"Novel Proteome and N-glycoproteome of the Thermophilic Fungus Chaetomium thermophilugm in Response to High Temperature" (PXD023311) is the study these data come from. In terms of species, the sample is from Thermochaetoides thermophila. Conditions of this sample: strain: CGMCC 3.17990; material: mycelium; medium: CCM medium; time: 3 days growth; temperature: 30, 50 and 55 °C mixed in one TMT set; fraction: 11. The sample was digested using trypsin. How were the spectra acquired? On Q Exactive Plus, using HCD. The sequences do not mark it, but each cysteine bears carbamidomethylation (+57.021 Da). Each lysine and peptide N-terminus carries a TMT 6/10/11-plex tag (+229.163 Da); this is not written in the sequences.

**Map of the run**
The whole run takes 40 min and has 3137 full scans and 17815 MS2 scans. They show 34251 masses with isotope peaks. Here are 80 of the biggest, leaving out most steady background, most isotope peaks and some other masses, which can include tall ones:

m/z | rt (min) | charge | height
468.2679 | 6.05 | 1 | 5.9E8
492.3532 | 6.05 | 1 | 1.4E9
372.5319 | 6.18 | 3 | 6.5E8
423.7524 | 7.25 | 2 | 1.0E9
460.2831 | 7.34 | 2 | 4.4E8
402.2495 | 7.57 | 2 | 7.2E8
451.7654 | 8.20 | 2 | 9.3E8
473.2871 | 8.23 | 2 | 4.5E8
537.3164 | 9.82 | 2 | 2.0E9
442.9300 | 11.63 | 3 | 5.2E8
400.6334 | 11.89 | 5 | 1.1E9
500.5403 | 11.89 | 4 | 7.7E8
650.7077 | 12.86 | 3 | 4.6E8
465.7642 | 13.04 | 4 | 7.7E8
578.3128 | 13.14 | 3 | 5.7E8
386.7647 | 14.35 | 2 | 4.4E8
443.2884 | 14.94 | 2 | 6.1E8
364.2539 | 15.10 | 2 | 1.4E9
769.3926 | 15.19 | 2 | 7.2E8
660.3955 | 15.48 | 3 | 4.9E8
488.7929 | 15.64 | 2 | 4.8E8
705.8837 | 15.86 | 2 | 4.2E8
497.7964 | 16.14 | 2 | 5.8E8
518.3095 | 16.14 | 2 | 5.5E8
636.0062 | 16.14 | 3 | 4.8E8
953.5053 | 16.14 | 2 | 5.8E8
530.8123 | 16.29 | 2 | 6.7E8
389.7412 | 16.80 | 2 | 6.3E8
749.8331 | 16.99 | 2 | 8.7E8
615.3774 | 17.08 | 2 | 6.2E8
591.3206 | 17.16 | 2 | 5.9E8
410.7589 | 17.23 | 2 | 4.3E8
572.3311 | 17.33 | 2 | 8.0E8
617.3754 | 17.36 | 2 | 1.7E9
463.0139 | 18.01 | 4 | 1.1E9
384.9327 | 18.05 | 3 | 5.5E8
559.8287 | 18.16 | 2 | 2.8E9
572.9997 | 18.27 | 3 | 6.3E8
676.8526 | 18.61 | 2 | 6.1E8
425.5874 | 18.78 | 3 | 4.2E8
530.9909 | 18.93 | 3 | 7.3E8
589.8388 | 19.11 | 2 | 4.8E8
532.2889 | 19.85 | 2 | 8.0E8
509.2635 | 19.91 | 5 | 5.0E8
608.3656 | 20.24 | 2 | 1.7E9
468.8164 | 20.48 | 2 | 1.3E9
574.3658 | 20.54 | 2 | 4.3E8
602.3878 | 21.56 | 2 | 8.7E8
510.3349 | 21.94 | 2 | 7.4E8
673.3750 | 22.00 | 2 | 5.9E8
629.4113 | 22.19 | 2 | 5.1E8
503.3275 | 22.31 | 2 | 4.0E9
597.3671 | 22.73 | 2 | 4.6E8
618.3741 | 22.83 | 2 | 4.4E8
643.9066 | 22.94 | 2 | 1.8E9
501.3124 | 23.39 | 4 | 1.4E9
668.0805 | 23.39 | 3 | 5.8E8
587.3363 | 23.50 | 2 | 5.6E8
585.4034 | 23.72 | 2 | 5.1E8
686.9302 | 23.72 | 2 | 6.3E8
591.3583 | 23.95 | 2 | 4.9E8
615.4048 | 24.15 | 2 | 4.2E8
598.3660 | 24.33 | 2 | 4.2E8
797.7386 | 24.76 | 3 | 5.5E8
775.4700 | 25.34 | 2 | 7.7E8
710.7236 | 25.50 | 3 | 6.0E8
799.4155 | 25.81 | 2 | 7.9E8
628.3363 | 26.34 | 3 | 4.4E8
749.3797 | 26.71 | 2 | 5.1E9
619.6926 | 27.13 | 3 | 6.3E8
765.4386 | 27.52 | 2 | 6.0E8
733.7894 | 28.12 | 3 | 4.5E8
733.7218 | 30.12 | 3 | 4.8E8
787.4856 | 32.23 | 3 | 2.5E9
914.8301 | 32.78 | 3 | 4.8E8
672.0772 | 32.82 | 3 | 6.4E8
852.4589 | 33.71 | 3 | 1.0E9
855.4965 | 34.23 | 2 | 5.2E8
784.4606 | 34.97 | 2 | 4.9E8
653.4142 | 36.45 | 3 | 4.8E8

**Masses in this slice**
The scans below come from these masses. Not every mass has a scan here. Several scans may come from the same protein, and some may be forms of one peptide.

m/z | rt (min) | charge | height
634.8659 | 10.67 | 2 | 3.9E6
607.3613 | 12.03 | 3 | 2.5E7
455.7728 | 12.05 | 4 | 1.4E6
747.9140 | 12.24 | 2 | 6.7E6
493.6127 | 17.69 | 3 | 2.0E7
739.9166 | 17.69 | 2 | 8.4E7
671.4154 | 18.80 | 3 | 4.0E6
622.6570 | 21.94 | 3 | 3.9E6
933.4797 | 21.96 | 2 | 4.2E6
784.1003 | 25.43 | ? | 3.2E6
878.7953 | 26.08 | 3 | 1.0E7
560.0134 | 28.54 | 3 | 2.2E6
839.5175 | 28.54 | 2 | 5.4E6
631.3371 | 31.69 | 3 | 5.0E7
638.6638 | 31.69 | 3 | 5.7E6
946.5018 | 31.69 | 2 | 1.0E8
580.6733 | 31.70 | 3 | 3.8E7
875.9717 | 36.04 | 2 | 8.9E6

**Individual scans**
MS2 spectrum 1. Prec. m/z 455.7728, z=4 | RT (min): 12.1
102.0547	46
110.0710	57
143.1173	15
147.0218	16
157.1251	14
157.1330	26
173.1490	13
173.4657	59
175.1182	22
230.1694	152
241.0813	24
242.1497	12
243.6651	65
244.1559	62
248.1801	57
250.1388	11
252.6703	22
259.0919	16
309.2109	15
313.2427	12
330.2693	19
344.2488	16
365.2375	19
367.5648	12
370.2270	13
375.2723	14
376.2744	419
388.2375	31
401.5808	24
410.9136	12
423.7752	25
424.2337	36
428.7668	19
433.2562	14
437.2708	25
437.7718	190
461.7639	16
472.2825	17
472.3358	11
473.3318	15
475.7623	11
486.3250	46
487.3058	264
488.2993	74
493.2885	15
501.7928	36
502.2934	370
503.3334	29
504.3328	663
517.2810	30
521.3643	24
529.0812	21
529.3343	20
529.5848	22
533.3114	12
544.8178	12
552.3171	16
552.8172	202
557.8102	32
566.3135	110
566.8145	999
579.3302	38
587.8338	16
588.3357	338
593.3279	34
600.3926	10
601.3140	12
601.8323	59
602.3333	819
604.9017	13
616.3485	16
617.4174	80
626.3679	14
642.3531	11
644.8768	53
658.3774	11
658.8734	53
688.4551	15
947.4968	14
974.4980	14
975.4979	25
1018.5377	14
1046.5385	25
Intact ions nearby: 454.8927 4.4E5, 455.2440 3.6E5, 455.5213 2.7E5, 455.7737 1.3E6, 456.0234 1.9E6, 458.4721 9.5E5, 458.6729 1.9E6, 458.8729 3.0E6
Candidate: GTEKEEAIQK
Estimated confidence: 99%
Runners-up: none in contention
Assignments: b(6)++ = 566.8145, b(7)++ = 602.3333, y(2) = 504.3328, y(1) = 376.2744, b(5)++ = 502.2934, y(2)-NH3 = 487.3058, b(4)++ = 437.7718, tag ion = 230.1694, y(3) = 617.4174, y(2)-NH3++ = 244.1559, b(8)++ = 658.8734, imm. E = 102.0547, y(2)-H2O = 486.3250, b(7)-H2O++ = 593.3279, b(6)-H2O++ = 557.8102, b(2) = 388.2375, b(3) = 517.2810, internal EE-H2O = 241.0813, y(2)++ = 252.6703, b(4)-H2O++ = 428.7668, internal EKE = 616.3485, internal EE = 259.0919, y(4) = 688.4551, y(3)++ = 309.2109, b(5)-H2O++ = 493.2885, b(2)-H2O = 370.2270, internal IQ = 242.1497, y(3)-NH3 = 600.3926

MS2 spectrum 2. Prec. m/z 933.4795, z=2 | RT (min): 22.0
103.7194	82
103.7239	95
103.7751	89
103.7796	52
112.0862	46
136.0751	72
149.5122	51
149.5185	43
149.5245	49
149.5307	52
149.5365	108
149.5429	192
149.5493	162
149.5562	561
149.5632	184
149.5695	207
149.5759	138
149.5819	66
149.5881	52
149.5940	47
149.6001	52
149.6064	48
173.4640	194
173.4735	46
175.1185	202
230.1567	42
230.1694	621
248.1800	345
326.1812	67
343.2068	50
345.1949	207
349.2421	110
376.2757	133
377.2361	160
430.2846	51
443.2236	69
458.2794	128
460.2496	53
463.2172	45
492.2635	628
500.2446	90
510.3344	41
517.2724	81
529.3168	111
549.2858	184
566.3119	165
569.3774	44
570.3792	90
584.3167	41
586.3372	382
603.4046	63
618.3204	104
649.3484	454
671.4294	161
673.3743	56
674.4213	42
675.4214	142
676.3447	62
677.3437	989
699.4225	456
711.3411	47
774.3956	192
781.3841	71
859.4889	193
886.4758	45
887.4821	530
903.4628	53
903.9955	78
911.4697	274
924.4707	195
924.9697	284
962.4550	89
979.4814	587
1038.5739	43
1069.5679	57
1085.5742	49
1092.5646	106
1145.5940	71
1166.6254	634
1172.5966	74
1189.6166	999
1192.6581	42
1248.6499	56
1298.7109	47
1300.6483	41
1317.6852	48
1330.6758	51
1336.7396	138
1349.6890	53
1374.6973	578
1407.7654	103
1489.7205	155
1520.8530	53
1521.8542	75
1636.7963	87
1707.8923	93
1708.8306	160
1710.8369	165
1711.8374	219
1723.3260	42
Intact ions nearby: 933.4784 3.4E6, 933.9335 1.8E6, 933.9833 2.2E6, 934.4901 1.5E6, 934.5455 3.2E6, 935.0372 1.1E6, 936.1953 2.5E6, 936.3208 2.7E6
Candidate: FDGQPLPTYTGPTSR
Estimated confidence: 99%
Runners-up: none in contention
Assignments: y(11) = 1189.6166, b(4) = 677.3437, b(2) = 492.2635, tag ion = 230.1694, y(9) = 979.4814, y(13) = 1374.6973, b(6) = 887.4821, a(4) = 649.3484, prec-NH3++ = 924.9697, y(1) = 175.1185, prec-H2O++ = 924.4707, a(6) = 859.4889, b(5) = 774.3956, b(3) = 549.2858, b(1) = 377.2361, y(14) = 1489.7205, a(1) = 349.2421, y(10) = 1092.5646, y(6) = 618.3204, y(5)-NH3 = 500.2446, y(9)-NH3 = 962.4550, y(5) = 517.2724, y(11)-NH3 = 1172.5966, imm. Y = 136.0751, y(7) = 781.3841, y(4)-NH3 = 443.2236, b(9) = 1248.6499, b(10) = 1349.6890, y(4) = 460.2496, b(8) = 1085.5742, y(12) = 1317.6852, imm. R-NH3 = 112.0862, internal PTYT = 463.2172, y(12)-NH3 = 1300.6483
Likely co-fragmented peptide: DLAGLPGGQGSQVLPAR/2 at m/z 933.02, with y(3) = 343.2068, b(2) = 458.2794, b(3) = 529.3168, b(4) = 586.3372, b(5) = 699.4225, b(9) = 1038.5739, y(11) = 1069.5679, y(12) = 1166.6254, y(15) = 1407.7654, y(16) = 1520.8530

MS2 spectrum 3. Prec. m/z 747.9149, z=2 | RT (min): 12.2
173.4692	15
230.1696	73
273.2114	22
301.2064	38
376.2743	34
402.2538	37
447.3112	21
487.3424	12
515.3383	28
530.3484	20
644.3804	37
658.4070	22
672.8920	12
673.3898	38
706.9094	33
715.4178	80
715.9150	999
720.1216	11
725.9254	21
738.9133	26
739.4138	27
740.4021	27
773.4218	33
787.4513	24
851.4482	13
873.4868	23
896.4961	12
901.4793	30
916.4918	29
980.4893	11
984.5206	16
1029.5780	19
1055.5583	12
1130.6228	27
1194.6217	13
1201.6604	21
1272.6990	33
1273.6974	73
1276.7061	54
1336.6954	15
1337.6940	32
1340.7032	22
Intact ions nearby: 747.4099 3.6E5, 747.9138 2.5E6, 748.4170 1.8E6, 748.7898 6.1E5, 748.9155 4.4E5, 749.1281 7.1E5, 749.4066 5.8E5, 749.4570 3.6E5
Candidate: ATIEEQM[Oxidation]AK
Estimated confidence: 99%
Runners-up: none in contention
Assignments: prec-CH4SO++ = 715.9150, tag ion = 230.1696, b(1) = 301.2064, b(4) = 644.3804, b(2) = 402.2538, y(1) = 376.2743, b(5) = 773.4218, b(6) = 901.4793, y(6)-CH4SO = 916.4918, b(3) = 515.3383, y(8)-CH4SO = 1130.6228, prec-H2O++ isotope = 739.4138, prec-H2O++ = 738.9133, y(5)-CH4SO = 787.4513, a(6) = 873.4868, a(1) = 273.2114, y(4)-CH4SO = 658.4070, y(2) = 447.3112, y(3)-CH4SO = 530.3484, y(7)-CH4SO = 1029.5780, b(7)-CH4SO = 984.5206, y(8) = 1194.6217, y(5) = 851.4482, a(3) = 487.3424, b(8)-CH4SO = 1055.5583, y(6) = 980.4893

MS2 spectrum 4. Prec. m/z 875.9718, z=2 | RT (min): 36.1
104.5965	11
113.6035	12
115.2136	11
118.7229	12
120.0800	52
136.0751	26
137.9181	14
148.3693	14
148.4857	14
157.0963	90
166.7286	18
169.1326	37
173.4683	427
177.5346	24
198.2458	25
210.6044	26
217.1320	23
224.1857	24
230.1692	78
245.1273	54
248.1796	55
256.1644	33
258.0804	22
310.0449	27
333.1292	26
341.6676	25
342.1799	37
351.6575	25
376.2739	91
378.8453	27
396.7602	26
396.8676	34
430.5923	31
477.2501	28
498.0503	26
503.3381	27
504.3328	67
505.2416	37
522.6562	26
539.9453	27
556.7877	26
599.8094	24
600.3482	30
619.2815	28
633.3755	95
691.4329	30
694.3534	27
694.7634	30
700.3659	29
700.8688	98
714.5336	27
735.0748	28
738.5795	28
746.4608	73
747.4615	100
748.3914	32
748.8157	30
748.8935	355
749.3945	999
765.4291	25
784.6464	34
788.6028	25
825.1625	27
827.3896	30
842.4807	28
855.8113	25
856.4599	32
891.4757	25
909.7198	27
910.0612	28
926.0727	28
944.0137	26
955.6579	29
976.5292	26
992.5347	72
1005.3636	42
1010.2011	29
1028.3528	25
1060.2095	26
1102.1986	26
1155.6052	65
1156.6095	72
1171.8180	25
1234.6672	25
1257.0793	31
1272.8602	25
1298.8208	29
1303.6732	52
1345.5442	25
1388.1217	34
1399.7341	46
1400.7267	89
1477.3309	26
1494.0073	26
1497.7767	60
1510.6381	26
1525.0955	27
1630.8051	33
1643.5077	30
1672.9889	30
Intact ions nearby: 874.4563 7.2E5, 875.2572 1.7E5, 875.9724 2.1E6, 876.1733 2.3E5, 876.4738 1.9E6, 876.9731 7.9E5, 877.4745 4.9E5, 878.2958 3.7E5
Candidate: no reliable match

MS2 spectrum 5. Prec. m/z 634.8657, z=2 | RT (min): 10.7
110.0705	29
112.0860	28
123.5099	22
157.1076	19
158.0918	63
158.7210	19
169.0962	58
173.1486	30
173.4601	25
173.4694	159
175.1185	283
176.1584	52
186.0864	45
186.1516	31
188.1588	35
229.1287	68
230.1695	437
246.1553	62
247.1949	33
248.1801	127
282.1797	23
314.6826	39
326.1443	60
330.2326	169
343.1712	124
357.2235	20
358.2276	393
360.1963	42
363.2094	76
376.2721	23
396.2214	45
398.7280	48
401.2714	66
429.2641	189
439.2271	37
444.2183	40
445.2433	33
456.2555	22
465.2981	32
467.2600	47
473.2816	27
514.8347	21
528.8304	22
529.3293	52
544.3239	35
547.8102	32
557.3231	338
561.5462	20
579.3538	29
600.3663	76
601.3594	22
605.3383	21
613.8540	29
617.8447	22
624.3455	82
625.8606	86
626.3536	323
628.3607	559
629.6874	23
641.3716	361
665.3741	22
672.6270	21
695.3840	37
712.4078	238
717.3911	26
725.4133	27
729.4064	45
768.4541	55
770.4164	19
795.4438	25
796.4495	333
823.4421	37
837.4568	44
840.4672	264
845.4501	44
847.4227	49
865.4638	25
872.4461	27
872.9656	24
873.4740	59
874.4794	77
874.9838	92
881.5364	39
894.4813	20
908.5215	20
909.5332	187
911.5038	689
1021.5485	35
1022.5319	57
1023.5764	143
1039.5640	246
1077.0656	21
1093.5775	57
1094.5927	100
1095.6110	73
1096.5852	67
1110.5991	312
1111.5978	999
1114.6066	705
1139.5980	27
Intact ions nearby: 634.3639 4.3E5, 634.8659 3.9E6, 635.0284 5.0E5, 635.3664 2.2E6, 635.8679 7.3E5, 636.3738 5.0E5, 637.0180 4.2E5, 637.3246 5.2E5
Candidate: QAQAPALNAR
Estimated confidence: 99%
Runners-up: none in contention
Assignments: y(9) = 911.5038, b(4) = 628.3607, tag ion = 230.1695, b(1) = 358.2276, y(6) = 641.3716, b(3) = 557.3231, b(6) = 796.4495, prec-NH3++ = 626.3536, y(1) = 175.1185, y(8) = 840.4672, y(7) = 712.4078, b(2) = 429.2641, b(7) = 909.5332, a(1) = 330.2326, b(8) = 1023.5764, y(3)-NH3 = 343.1712, prec-H2O++ = 625.8606, y(6)-NH3 = 624.3455, a(4) = 600.3663, y(2)-NH3 = 229.1287, a(2) = 401.2714, y(1)-NH3 = 158.0918, y(2) = 246.1553, internal AP = 169.0962, a(6) = 768.4541, a(3) = 529.3293, internal PALNA = 467.2600, internal NA = 186.0864, internal PALN = 396.2214, y(3) = 360.1963, a(7) = 881.5364, y(8)-NH3 = 823.4421, y(7)-NH3 = 695.3840, y(5) = 544.3239, imm. R-NH3 = 112.0860, b(5) = 725.4133, y(4) = 473.2816, internal PAL = 282.1797, y(9)++ = 456.2555, y(9)-NH3 = 894.4813, y(1)-H2O = 157.1076

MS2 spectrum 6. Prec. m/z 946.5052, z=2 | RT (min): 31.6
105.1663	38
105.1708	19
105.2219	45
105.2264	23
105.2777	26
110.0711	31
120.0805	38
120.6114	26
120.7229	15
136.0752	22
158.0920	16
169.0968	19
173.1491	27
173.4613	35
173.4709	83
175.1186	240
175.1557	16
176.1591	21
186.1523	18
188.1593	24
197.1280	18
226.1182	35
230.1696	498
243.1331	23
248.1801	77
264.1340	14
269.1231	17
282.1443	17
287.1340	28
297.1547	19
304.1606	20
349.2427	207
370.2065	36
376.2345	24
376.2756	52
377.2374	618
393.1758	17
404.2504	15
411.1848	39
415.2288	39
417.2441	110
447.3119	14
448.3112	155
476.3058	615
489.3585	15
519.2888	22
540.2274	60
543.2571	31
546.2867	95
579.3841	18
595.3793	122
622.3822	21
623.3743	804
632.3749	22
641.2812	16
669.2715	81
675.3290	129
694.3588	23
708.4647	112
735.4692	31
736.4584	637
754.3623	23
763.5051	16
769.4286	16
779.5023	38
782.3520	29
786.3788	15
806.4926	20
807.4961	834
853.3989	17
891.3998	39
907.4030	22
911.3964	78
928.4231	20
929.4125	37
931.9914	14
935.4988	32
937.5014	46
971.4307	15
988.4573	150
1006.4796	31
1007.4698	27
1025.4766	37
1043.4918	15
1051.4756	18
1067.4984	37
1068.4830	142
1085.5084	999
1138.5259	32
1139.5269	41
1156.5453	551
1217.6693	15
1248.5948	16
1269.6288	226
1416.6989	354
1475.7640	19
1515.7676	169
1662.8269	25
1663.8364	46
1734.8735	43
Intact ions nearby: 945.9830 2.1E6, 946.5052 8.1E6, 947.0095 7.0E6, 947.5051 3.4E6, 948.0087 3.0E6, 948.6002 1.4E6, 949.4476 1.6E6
Candidate: FVFIAPPSEEELER
Estimated confidence: 99%
Runners-up: none in contention
Assignments: y(9) = 1085.5084, b(5) = 807.4961, b(3) = 623.3743, b(4) = 736.4584, b(1) = 377.2374, b(2) = 476.3058, y(10) = 1156.5453, tag ion = 230.1696, y(12) = 1416.6989, y(1) = 175.1186, y(11) = 1269.6288, a(1) = 349.2427, y(13) = 1515.7676, a(2) = 448.3112, y(8) = 988.4573, y(9)-NH3 = 1068.4830, y(5) = 675.3290, a(3) = 595.3793, a(4) = 708.4647, y(3) = 417.2441, y(4) = 546.2867, internal PPSEEE = 669.2715, internal PPSEE = 540.2274, prec-H2O++ = 937.5014, y(10)-NH3 = 1139.5269, y(7) = 891.3998, internal PPSE = 411.1848, imm. F = 120.0805, a(5) = 779.5023, y(9)-H2O = 1067.4984, y(10)-H2O = 1138.5259, y(9)++ = 543.2571, y(2)-NH3 = 287.1340, internal EL = 243.1331, y(2) = 304.1606, b(11) = 1475.7640, internal AP = 169.0968, internal PPS = 282.1443, y(1)-NH3 = 158.0920, y(8)-NH3 = 971.4307, b(9) = 1217.6693, internal PPS-H2O = 264.1340

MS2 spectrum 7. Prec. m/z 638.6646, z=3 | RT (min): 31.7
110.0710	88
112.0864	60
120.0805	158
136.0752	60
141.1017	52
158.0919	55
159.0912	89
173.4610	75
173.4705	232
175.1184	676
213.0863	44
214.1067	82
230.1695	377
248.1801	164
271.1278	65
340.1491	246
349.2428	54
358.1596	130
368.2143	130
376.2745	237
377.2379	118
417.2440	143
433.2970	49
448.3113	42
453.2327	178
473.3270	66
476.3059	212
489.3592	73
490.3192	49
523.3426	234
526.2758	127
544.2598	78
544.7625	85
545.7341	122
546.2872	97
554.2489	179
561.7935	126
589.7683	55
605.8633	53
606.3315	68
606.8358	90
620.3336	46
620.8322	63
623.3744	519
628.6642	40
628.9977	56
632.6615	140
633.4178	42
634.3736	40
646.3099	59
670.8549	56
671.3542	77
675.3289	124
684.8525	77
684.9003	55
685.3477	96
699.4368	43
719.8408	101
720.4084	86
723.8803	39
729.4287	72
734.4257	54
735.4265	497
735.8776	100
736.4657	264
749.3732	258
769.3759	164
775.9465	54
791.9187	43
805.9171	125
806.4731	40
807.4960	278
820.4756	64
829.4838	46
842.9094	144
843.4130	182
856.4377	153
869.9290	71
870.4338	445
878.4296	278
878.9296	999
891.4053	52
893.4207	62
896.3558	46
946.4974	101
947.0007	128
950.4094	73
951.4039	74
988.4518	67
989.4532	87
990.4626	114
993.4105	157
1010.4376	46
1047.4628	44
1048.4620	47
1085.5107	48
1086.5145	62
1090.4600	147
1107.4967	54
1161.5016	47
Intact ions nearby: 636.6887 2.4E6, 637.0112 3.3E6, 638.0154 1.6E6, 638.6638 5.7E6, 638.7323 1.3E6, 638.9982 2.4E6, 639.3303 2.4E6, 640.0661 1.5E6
Against scan 6, the neutral mass is about 21.98 Da heavier. The peaks in common include that scan's b(1), b(2), b(3), b(5), y(1), y(3), y(4) and y(5). Moved by the same mass, divided by the ion's charge: scan 6's y(8) to 1010.4376, y(9) to 1107.4967, y(9)++ to 554.2489.
Candidate: FVFIAPPSEEELER, carrying a sodium ion in place of a proton (+21.982 Da) at an undetermined site
Estimated confidence: 90%
Runners-up: none in contention
Assignments: y(1) = 175.1184, b(3) = 623.3744, tag ion = 230.1695, b(5) = 807.4960, b(2) = 476.3059, y(9)++ = 554.2489, y(13)++ = 769.3759, imm. F = 120.0805, y(8)-NH3 = 993.4105, y(9)-NH3 = 1090.4600, y(3) = 417.2440, prec-H2O+++ = 632.6615, y(5) = 675.3289, y(9)-NH3++ = 545.7341, b(1) = 377.2379, y(12)++ = 719.8408, y(4) = 546.2872, imm. R-NH3 = 112.0864, y(11)++ = 646.3099, y(10)++ = 589.7683, y(1)-NH3 = 158.0919, y(9) = 1107.4967, a(1) = 349.2428, y(10)-NH3 = 1161.5016, y(8) = 1010.4376, y(7)-NH3 = 896.3558, a(2) = 448.3113

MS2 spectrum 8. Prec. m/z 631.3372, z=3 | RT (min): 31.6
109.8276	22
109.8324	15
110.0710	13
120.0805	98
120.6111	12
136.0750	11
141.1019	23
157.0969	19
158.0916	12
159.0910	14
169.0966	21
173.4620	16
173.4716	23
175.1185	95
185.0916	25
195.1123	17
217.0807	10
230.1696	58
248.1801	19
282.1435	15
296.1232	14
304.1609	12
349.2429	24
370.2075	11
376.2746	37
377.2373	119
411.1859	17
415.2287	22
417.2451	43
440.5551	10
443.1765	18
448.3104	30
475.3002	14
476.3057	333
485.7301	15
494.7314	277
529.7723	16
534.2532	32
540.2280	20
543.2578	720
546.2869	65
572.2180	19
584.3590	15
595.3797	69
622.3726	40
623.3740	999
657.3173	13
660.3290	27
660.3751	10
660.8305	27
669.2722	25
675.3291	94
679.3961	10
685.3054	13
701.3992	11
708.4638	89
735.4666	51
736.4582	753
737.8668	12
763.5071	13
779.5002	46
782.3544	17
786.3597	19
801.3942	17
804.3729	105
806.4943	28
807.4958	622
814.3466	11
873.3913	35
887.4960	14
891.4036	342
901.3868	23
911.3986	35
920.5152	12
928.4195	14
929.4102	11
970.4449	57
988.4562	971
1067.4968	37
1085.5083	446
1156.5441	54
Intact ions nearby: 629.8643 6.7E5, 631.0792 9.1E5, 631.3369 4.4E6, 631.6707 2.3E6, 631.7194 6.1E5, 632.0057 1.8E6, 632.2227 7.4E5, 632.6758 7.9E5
The same neutral mass as scan 6, at another charge and at about the same time. Recurring here: that scan's y(3), y(4), y(5), y(7), y(8), y(9), y(9)++ and y(10).
Candidate: FVFIAPPSEEELER
Estimated confidence: 99%
Runners-up: none in contention
Assignments: b(3) = 623.3740, y(8) = 988.4562, b(4) = 736.4582, y(9)++ = 543.2578, b(5) = 807.4958, y(9) = 1085.5083, y(7) = 891.4036, b(2) = 476.3057, y(8)++ = 494.7314, b(1) = 377.2373, y(6) = 804.3729, imm. F = 120.0805, y(1) = 175.1185, y(5) = 675.3291, a(4) = 708.4638, a(3) = 595.3797, y(4) = 546.2869, tag ion = 230.1696, y(8)-H2O = 970.4449, y(10) = 1156.5441, a(5) = 779.5002, y(3) = 417.2451, y(9)-H2O = 1067.4968, y(7)-H2O = 873.3913, y(9)-H2O++ = 534.2532, a(2) = 448.3104, internal PS = 185.0916, internal PPSEEE = 669.2722, a(1) = 349.2429, internal AP-CO = 141.1019, internal AP = 169.0966, internal PPSEE = 540.2280, internal PS-CO = 157.0969, y(6)-H2O = 786.3597, internal PSEEE = 572.2180, internal PSEE = 443.1765, internal PP = 195.1123, internal PPSE = 411.1859, internal PPS = 282.1435, y(8)-H2O++ = 485.7301, y(5)-H2O = 657.3173, internal PSEEEL = 685.3054, y(2) = 304.1609, y(1)-NH3 = 158.0916, internal SE = 217.0807

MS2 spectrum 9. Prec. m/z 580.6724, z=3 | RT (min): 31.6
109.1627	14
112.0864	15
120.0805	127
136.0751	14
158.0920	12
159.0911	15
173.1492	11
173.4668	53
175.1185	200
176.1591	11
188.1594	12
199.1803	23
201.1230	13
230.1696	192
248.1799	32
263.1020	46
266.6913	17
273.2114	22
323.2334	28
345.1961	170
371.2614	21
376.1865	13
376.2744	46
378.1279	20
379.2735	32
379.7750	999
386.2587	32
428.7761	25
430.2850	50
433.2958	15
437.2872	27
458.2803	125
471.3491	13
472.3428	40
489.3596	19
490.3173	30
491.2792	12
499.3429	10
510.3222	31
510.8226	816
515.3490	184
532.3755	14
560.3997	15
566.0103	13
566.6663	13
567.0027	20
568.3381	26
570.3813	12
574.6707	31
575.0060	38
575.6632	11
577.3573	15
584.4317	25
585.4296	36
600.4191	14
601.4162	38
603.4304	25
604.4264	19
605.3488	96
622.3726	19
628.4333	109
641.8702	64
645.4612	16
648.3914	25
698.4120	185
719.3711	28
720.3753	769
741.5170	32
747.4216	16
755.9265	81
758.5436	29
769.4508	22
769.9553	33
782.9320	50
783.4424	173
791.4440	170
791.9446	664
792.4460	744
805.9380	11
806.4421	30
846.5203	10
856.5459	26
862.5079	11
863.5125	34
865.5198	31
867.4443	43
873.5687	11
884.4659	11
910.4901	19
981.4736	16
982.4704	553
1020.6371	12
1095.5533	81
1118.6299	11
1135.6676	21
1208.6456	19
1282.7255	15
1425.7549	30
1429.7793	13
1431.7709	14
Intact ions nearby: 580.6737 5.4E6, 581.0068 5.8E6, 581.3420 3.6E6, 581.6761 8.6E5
Candidate: DIFDFDLIKR
Estimated confidence: 99%
Runners-up: none in contention
Assignments: y(4)++ = 379.7750, y(6)++ = 510.8226, b(4) = 720.3753, b(6) = 982.4704, y(1) = 175.1185, tag ion = 230.1696, y(9)++ = 698.4120, y(2)-NH3 = 515.3490, b(1) = 345.1961, imm. F = 120.0805, b(2) = 458.2803, y(3)-NH3 = 628.4333, b(3) = 605.3488, b(7) = 1095.5533, y(8)++ = 641.8702, a(2) = 430.2850, internal FD = 263.1020, b(5) = 867.4443, prec-H2O+++ isotope = 575.0060, y(4)-NH3 = 741.5170, prec-H2O+++ = 574.6707, y(4) = 758.5436, y(3)++ = 323.2334, y(5)++ = 437.2872, y(7)++ = 568.3381, y(5)-NH3 = 856.5459, internal LIK = 584.4317, y(5)-NH3++ = 428.7761, y(7) = 1135.6676, y(4)-NH3++ = 371.2614, internal DFD = 378.1279, b(8) = 1208.6456, y(2)++ = 266.6913, y(3) = 645.4612, a(3) = 577.3573, y(8) = 1282.7255, imm. R-NH3 = 112.0864, y(2) = 532.3755, internal IK = 471.3491, internal IFD = 376.1865, y(6) = 1020.6371, y(1)-NH3 = 158.0920, y(5) = 873.5687, y(7)-NH3 = 1118.6299

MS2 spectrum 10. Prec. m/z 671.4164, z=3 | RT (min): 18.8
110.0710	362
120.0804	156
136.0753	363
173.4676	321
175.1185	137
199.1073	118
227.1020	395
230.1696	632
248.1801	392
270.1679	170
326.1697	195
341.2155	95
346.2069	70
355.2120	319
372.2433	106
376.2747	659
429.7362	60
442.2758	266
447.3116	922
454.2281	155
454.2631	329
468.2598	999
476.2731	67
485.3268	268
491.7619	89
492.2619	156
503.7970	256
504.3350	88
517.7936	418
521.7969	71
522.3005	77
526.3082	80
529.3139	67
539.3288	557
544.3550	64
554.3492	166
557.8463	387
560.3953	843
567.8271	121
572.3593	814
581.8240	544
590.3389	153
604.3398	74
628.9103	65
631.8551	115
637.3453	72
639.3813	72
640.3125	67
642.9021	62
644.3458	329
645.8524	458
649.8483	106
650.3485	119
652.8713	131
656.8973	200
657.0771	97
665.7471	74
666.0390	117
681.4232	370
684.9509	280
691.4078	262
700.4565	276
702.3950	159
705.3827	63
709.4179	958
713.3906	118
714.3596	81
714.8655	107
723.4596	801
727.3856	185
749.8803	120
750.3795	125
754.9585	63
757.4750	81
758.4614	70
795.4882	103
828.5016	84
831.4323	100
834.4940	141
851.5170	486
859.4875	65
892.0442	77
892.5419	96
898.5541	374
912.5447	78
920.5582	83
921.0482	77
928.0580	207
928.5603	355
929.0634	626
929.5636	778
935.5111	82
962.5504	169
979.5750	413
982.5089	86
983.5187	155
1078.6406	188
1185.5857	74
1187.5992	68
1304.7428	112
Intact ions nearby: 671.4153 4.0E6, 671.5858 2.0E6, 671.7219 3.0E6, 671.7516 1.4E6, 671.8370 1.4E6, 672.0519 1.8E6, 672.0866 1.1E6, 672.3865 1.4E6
Candidate: GLEDIKPTPVQK
Estimated confidence: 60%
Runners-up: none in contention
Assignments: y(1) = 376.2747, tag ion = 230.1696, b(6)++ = 557.8463, y(6) = 898.5541, b(4) = 644.3458, y(8)++ = 684.9509, y(4) = 700.4565, b(8)++ = 656.8973, y(2) = 504.3350, prec-NH3+++ = 665.7471, b(3) = 529.3139, b(10)++ = 754.9585

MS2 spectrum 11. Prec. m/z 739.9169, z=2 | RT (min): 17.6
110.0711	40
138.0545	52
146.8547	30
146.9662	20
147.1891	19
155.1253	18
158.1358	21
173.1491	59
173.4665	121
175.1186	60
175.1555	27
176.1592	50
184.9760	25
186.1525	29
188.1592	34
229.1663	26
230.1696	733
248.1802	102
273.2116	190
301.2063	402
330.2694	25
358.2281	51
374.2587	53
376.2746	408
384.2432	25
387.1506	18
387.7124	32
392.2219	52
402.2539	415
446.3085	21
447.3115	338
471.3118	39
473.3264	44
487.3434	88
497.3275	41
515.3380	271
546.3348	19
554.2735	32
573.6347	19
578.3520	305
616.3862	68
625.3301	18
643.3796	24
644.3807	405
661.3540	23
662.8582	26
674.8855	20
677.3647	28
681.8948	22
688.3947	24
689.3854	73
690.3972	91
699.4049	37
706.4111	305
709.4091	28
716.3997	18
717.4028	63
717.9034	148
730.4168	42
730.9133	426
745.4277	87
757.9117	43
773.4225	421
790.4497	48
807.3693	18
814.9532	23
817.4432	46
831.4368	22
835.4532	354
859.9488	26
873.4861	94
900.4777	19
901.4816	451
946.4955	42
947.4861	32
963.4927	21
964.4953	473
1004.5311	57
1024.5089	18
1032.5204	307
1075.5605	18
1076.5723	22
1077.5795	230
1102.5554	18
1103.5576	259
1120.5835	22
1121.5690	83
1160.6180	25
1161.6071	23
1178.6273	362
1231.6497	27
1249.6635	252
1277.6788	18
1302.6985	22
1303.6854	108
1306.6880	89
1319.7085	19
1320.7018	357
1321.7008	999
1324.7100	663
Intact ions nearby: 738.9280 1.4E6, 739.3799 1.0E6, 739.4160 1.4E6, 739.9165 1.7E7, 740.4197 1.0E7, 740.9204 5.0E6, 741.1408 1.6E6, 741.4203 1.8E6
Compared with scan 3, this peptide measures about 16.00 Da lighter. The peaks in common include that scan's b(1), b(2), b(3), b(4), b(5), b(6), y(1) and y(2). Moved by the same mass: scan 3's y(5) to 835.4532, y(6) to 964.4953, y(8) to 1178.6273.
Candidate: ATIEEQMAK
Estimated confidence: 99%
Runners-up: none in contention
Assignments: tag ion = 230.1696, y(6) = 964.4953, b(6) = 901.4816, prec-H2O++ = 730.9133, b(5) = 773.4225, b(2) = 402.2539, y(1) = 376.2746, b(4) = 644.3807, b(1) = 301.2063, y(8) = 1178.6273, y(5) = 835.4532, y(2) = 447.3115, b(7) = 1032.5204, y(3) = 578.3520, y(4) = 706.4111, b(3) = 515.3380, b(8) = 1103.5576, y(7) = 1077.5795, a(1) = 273.2116, a(6) = 873.4861, a(3) = 487.3434, a(5) = 745.4277, y(4)-NH3 = 689.3854, a(4) = 616.3862, a(7) = 1004.5311, a(2) = 374.2587, y(5)-H2O = 817.4432, b(3)-H2O = 497.3275, b(2)-H2O = 384.2432, y(8)-H2O = 1160.6180, y(8)-NH3 = 1161.6071, a(8) isotope = 1076.5723, internal EEQ = 387.1506, a(8) = 1075.5605

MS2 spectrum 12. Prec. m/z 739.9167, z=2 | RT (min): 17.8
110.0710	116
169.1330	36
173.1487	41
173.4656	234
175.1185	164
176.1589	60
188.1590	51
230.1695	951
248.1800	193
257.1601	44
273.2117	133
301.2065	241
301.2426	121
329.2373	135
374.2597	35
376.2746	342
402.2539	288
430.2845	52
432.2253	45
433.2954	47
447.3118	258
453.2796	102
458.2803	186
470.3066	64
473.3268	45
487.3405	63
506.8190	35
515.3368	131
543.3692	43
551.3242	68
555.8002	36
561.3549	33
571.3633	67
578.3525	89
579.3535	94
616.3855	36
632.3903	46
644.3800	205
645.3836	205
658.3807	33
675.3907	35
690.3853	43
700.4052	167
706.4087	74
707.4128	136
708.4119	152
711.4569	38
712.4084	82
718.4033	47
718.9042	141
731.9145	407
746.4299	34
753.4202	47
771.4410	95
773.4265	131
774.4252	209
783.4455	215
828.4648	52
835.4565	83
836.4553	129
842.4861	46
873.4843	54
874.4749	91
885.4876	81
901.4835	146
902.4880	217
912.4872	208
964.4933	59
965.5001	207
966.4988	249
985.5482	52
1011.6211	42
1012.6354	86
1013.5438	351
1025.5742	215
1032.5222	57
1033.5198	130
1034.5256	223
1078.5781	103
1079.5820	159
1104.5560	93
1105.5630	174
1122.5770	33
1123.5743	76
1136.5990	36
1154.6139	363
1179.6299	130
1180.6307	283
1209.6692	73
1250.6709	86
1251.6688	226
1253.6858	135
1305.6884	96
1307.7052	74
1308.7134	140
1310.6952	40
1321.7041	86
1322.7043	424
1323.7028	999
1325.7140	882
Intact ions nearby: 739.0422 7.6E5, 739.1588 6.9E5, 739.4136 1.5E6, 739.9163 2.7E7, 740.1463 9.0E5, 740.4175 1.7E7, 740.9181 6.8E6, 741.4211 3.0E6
Same precursor as scan 11 and at about the same time. The peaks in common include that scan's b(6), b(7), y(1), y(2), y(3), y(4), y(5) and y(6).
Candidate: ATIEEQMAK
Estimated confidence: 99%
Runners-up: none in contention
Assignments: tag ion = 230.1695, y(1) = 376.2746, b(2) = 402.2539, y(2) = 447.3118, b(1) = 301.2065, b(4) = 644.3800, b(6) = 901.4835, a(1) = 273.2117, b(5) = 773.4265, b(3) = 515.3368, y(3) = 578.3525, y(5) = 835.4565, y(4) = 706.4087, a(3) = 487.3405, y(6) = 964.4933, b(7) = 1032.5222, a(6) = 873.4843, y(2)-NH3 = 430.2845, a(4) = 616.3855, a(2) = 374.2597

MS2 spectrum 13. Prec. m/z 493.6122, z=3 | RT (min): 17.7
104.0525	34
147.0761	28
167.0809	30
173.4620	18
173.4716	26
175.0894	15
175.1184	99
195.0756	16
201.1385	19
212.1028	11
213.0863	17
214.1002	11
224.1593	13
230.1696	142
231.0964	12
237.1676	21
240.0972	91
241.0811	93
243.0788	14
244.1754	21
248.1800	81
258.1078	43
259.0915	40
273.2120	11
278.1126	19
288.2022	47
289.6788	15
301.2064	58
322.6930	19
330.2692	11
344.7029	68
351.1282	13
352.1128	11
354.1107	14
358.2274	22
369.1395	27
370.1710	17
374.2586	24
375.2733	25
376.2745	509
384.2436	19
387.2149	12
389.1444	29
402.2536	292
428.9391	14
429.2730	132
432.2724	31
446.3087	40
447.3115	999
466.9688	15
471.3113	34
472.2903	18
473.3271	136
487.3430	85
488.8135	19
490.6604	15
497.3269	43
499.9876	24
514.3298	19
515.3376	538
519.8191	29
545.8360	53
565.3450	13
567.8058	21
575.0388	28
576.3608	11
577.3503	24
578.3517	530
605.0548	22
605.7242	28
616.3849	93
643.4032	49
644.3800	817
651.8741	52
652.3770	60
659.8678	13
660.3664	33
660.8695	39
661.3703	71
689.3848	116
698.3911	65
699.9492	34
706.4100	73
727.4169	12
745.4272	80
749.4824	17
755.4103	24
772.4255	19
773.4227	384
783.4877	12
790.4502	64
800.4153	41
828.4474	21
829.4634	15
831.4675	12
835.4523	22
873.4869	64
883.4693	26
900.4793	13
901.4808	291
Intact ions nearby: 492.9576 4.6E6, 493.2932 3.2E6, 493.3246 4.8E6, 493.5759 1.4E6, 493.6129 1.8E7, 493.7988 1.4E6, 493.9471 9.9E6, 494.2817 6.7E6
Same neutral mass as scan 12, at another charge and at about the same time. Shared peaks include that scan's b(4), b(5), b(6), y(1), y(2), y(3), y(4) and y(5).
Candidate: ATIEEQMAK
Estimated confidence: 99%
Runners-up: none in contention
Assignments: y(2) = 447.3115, b(4) = 644.3800, b(3) = 515.3376, y(3) = 578.3517, y(1) = 376.2745, b(5) = 773.4227, b(2) = 402.2536, b(6) = 901.4808, tag ion = 230.1696, y(4)-NH3 = 689.3848, internal EE-H2O = 241.0811, a(4) = 616.3849, internal EQ-H2O = 240.0972, a(3) = 487.3430, a(5) = 745.4272, y(4) = 706.4100, a(6) = 873.4869, b(1) = 301.2064, b(3)-H2O = 497.3269, internal EQ = 258.1078, internal EE = 259.0915, imm. M = 104.0525, b(6)-H2O = 883.4693, a(2) = 374.2586, b(5)-H2O = 755.4103, y(5) = 835.4523, b(2)-H2O = 384.2436, y(3)++ = 289.6788, y(2)++ = 224.1593, internal EE-CO = 231.0964, a(1) = 273.2120

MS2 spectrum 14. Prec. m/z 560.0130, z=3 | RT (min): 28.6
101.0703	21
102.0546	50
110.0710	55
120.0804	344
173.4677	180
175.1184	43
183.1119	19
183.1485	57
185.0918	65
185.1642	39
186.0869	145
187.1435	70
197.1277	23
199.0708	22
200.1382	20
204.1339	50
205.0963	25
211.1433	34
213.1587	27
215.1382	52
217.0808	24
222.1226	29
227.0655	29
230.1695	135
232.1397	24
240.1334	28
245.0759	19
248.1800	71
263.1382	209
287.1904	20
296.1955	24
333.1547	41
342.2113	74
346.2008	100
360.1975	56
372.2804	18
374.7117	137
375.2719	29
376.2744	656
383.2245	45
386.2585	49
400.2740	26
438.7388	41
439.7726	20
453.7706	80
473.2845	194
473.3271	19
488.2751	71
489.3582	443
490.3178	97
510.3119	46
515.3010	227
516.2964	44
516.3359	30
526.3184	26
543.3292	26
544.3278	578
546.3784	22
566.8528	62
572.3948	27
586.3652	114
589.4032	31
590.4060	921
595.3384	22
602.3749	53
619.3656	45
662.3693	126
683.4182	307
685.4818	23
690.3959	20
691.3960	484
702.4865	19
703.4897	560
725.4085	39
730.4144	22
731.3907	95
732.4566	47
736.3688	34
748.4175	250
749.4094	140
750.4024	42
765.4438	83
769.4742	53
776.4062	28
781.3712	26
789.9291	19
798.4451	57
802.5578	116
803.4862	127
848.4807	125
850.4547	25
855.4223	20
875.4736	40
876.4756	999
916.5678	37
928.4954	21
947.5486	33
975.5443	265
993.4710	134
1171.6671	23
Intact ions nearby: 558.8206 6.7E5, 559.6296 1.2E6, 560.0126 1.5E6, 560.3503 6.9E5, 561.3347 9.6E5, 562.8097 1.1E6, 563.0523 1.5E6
Candidate: GVSAFGQVITIK
Estimated confidence: 99%
Runners-up: none in contention
Assignments: b(7) = 876.4756, y(3) = 590.4060, y(1) = 376.2744, b(4) = 544.3278, y(4) = 703.4897, b(5) = 691.3960, y(2) = 489.3582, imm. F = 120.0804, b(8) = 975.5443, b(6) = 748.4175, internal GQ = 186.0869, tag ion = 230.1695, a(7) = 848.4807, y(5) = 802.5578, internal IT-CO = 187.1435, internal IT = 215.1382, b(2) = 386.2585, internal FGQ = 333.1547, internal VI-CO = 185.1642, a(8) = 947.5486, a(4) = 516.3359, internal VI = 213.1587, y(3)-H2O = 572.3948, b(4)-H2O = 526.3184, internal FG = 205.0963, b(10)-H2O = 1171.6671, internal IT-H2O = 197.1277, y(4)-H2O = 685.4818, imm. Q = 101.0703, b(1) = 287.1904

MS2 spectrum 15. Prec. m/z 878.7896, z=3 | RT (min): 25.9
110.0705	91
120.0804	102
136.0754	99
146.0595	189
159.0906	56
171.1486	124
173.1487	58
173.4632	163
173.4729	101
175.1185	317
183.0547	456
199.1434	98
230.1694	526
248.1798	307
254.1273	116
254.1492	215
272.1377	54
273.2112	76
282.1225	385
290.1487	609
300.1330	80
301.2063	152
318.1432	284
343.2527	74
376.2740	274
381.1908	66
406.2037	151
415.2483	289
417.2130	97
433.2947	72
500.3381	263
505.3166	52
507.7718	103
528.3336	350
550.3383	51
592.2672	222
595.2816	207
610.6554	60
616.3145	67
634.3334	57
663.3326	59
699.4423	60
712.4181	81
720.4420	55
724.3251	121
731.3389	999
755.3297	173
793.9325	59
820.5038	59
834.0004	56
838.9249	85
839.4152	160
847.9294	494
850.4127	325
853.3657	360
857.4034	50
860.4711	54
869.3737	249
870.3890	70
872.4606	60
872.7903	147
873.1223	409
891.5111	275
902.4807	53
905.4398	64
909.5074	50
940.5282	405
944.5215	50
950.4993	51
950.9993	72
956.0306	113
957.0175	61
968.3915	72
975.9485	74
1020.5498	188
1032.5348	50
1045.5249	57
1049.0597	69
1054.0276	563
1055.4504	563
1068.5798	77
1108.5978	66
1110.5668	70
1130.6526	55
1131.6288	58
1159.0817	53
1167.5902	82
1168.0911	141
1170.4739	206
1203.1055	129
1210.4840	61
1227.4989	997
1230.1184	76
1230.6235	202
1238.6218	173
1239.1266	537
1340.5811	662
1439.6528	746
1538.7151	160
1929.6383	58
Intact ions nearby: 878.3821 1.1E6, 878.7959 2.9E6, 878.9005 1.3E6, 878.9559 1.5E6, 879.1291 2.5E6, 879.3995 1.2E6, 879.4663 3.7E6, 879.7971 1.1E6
Candidate: ANLPSIDQLQKDEEGFSER
Estimated confidence: 90%
Runners-up: none in contention
Assignments: y(16)++ = 1054.0276, tag ion = 230.1694, y(12)++ = 847.9294, prec-NH3+++ = 873.1223, b(7) = 940.5282, y(7) = 853.3657, b(3) = 528.3336, y(1) = 175.1185, b(2) = 415.2483, b(12)++ = 891.5111, a(3) = 500.3381, y(5) = 595.2816, b(18)++ = 1230.6235, b(14)++ = 1020.5498, y(12)-NH3++ = 839.4152, b(1) = 301.2063, prec-H2O+++ = 872.7903, y(18)++ isotope = 1168.0911, y(6) = 724.3251, b(13)++ = 956.0306, imm. F = 120.0804, y(12)-H2O++ = 838.9249, y(18)++ = 1167.5902, b(5) = 712.4181, b(8) = 1068.5798, a(1) = 273.2112, y(8) = 968.3915, y(17)++ = 1110.5668, b(15)++ = 1049.0597, y(13)++ = 905.4398, y(9)++ = 663.3326, b(11)++ = 834.0004, y(18)-NH3++ = 1159.0817

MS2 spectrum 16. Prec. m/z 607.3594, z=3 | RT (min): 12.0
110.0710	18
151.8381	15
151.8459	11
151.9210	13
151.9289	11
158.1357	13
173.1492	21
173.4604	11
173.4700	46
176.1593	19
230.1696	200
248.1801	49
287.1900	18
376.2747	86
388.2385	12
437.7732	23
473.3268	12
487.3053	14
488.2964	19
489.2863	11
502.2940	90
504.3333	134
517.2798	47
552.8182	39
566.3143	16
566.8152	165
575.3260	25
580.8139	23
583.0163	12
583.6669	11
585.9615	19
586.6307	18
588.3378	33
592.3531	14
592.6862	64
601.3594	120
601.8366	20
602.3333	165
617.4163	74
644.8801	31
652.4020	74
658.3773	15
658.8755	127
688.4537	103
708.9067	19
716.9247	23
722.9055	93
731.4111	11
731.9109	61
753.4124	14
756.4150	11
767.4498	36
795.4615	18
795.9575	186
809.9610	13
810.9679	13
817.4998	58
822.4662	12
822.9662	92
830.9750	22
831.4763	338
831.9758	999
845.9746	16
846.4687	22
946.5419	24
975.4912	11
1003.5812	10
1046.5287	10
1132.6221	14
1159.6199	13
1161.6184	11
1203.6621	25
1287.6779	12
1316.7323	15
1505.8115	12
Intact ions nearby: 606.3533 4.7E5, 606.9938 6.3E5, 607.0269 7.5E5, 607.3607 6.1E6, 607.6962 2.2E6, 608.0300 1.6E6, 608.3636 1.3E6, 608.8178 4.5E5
The same neutral mass as scan 1, in a different charge state and at about the same time. Shared peaks include that scan's b(5)++, b(6)++, b(7)++, b(8)++, y(1), y(2), y(3) and y(4).
Candidate: GTEKEEAIQK
Estimated confidence: 99%
Runners-up: none in contention
Assignments: tag ion = 230.1696, b(6)++ = 566.8152, b(7)++ = 602.3333, y(2) = 504.3333, b(8)++ = 658.8755, prec-H2O+++ = 601.3594, y(4) = 688.4537, b(9)++ = 722.9055, b(5)++ = 502.2940, y(1) = 376.2747, y(3) = 617.4163, y(7)++ = 652.4020, y(5) = 817.4998, b(3) = 517.2798, y(9)++ = 767.4498, b(7) = 1203.6621, y(6) = 946.5419, b(4)++ = 437.7732, y(8)++ = 716.9247, b(1) = 287.1900, b(8) = 1316.7323, y(2)-NH3 = 487.3053, b(6) = 1132.6221, b(2) = 388.2385, a(3) = 489.2863, b(5) = 1003.5812

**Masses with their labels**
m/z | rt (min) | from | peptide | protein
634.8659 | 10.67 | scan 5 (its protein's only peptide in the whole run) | QAQAPALNAR | SWR1-complex protein 3 domain-containing protein (G0S2Q0) (rests on one peptide)
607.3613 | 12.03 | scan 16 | GTEKEEAIQK | Guanylate kinase (G0S705)
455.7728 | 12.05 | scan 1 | GTEKEEAIQK | Guanylate kinase (G0S705)
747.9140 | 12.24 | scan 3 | ATIEEQM[Oxidation]AK | Guanylate kinase (G0S705)
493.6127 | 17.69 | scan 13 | ATIEEQMAK | Guanylate kinase (G0S705)
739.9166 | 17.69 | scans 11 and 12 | ATIEEQMAK | Guanylate kinase (G0S705)
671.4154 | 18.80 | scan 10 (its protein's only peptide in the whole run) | GLEDIKPTPVQK (uncertain) | RNA helicase (G0S512), if the peptide is right (rests on one peptide)
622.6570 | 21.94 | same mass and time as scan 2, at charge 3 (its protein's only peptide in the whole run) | FDGQPLPTYTGPTSR | SAP domain-containing protein (G0S6C9) (rests on one peptide)
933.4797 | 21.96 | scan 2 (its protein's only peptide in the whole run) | FDGQPLPTYTGPTSR | SAP domain-containing protein (G0S6C9) (rests on one peptide)
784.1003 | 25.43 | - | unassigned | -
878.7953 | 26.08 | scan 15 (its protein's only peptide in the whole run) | ANLPSIDQLQKDEEGFSER | GYF domain-containing protein (G0SG34) (rests on one peptide)
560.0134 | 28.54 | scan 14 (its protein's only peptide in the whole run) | GVSAFGQVITIK | Pseudouridylate synthase-like protein (G0RXY9) (rests on one peptide)
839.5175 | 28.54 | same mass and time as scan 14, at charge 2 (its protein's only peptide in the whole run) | GVSAFGQVITIK | Pseudouridylate synthase-like protein (G0RXY9) (rests on one peptide)
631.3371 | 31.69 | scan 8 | FVFIAPPSEEELER | Guanylate kinase (G0S705)
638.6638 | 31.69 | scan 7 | FVFIAPPSEEELER, carrying a sodium ion in place of a proton (+21.982 Da) at an undetermined site | Guanylate kinase (G0S705)
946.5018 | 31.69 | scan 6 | FVFIAPPSEEELER | Guanylate kinase (G0S705)
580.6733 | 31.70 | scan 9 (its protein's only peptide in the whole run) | DIFDFDLIKR | Phosphoglucomutase (G0S0K2) (rests on one peptide)
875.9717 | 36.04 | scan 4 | unassigned | -

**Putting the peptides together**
- Scans 1, 3, 6, 7, 8, 11, 12, 13 and 16: 3 peptides of Guanylate kinase (CTHT_0035690, G0S705, Chaetomium thermophilum). These scans cover residues 90-98, 123-136 and 142-151 of its 197 residues.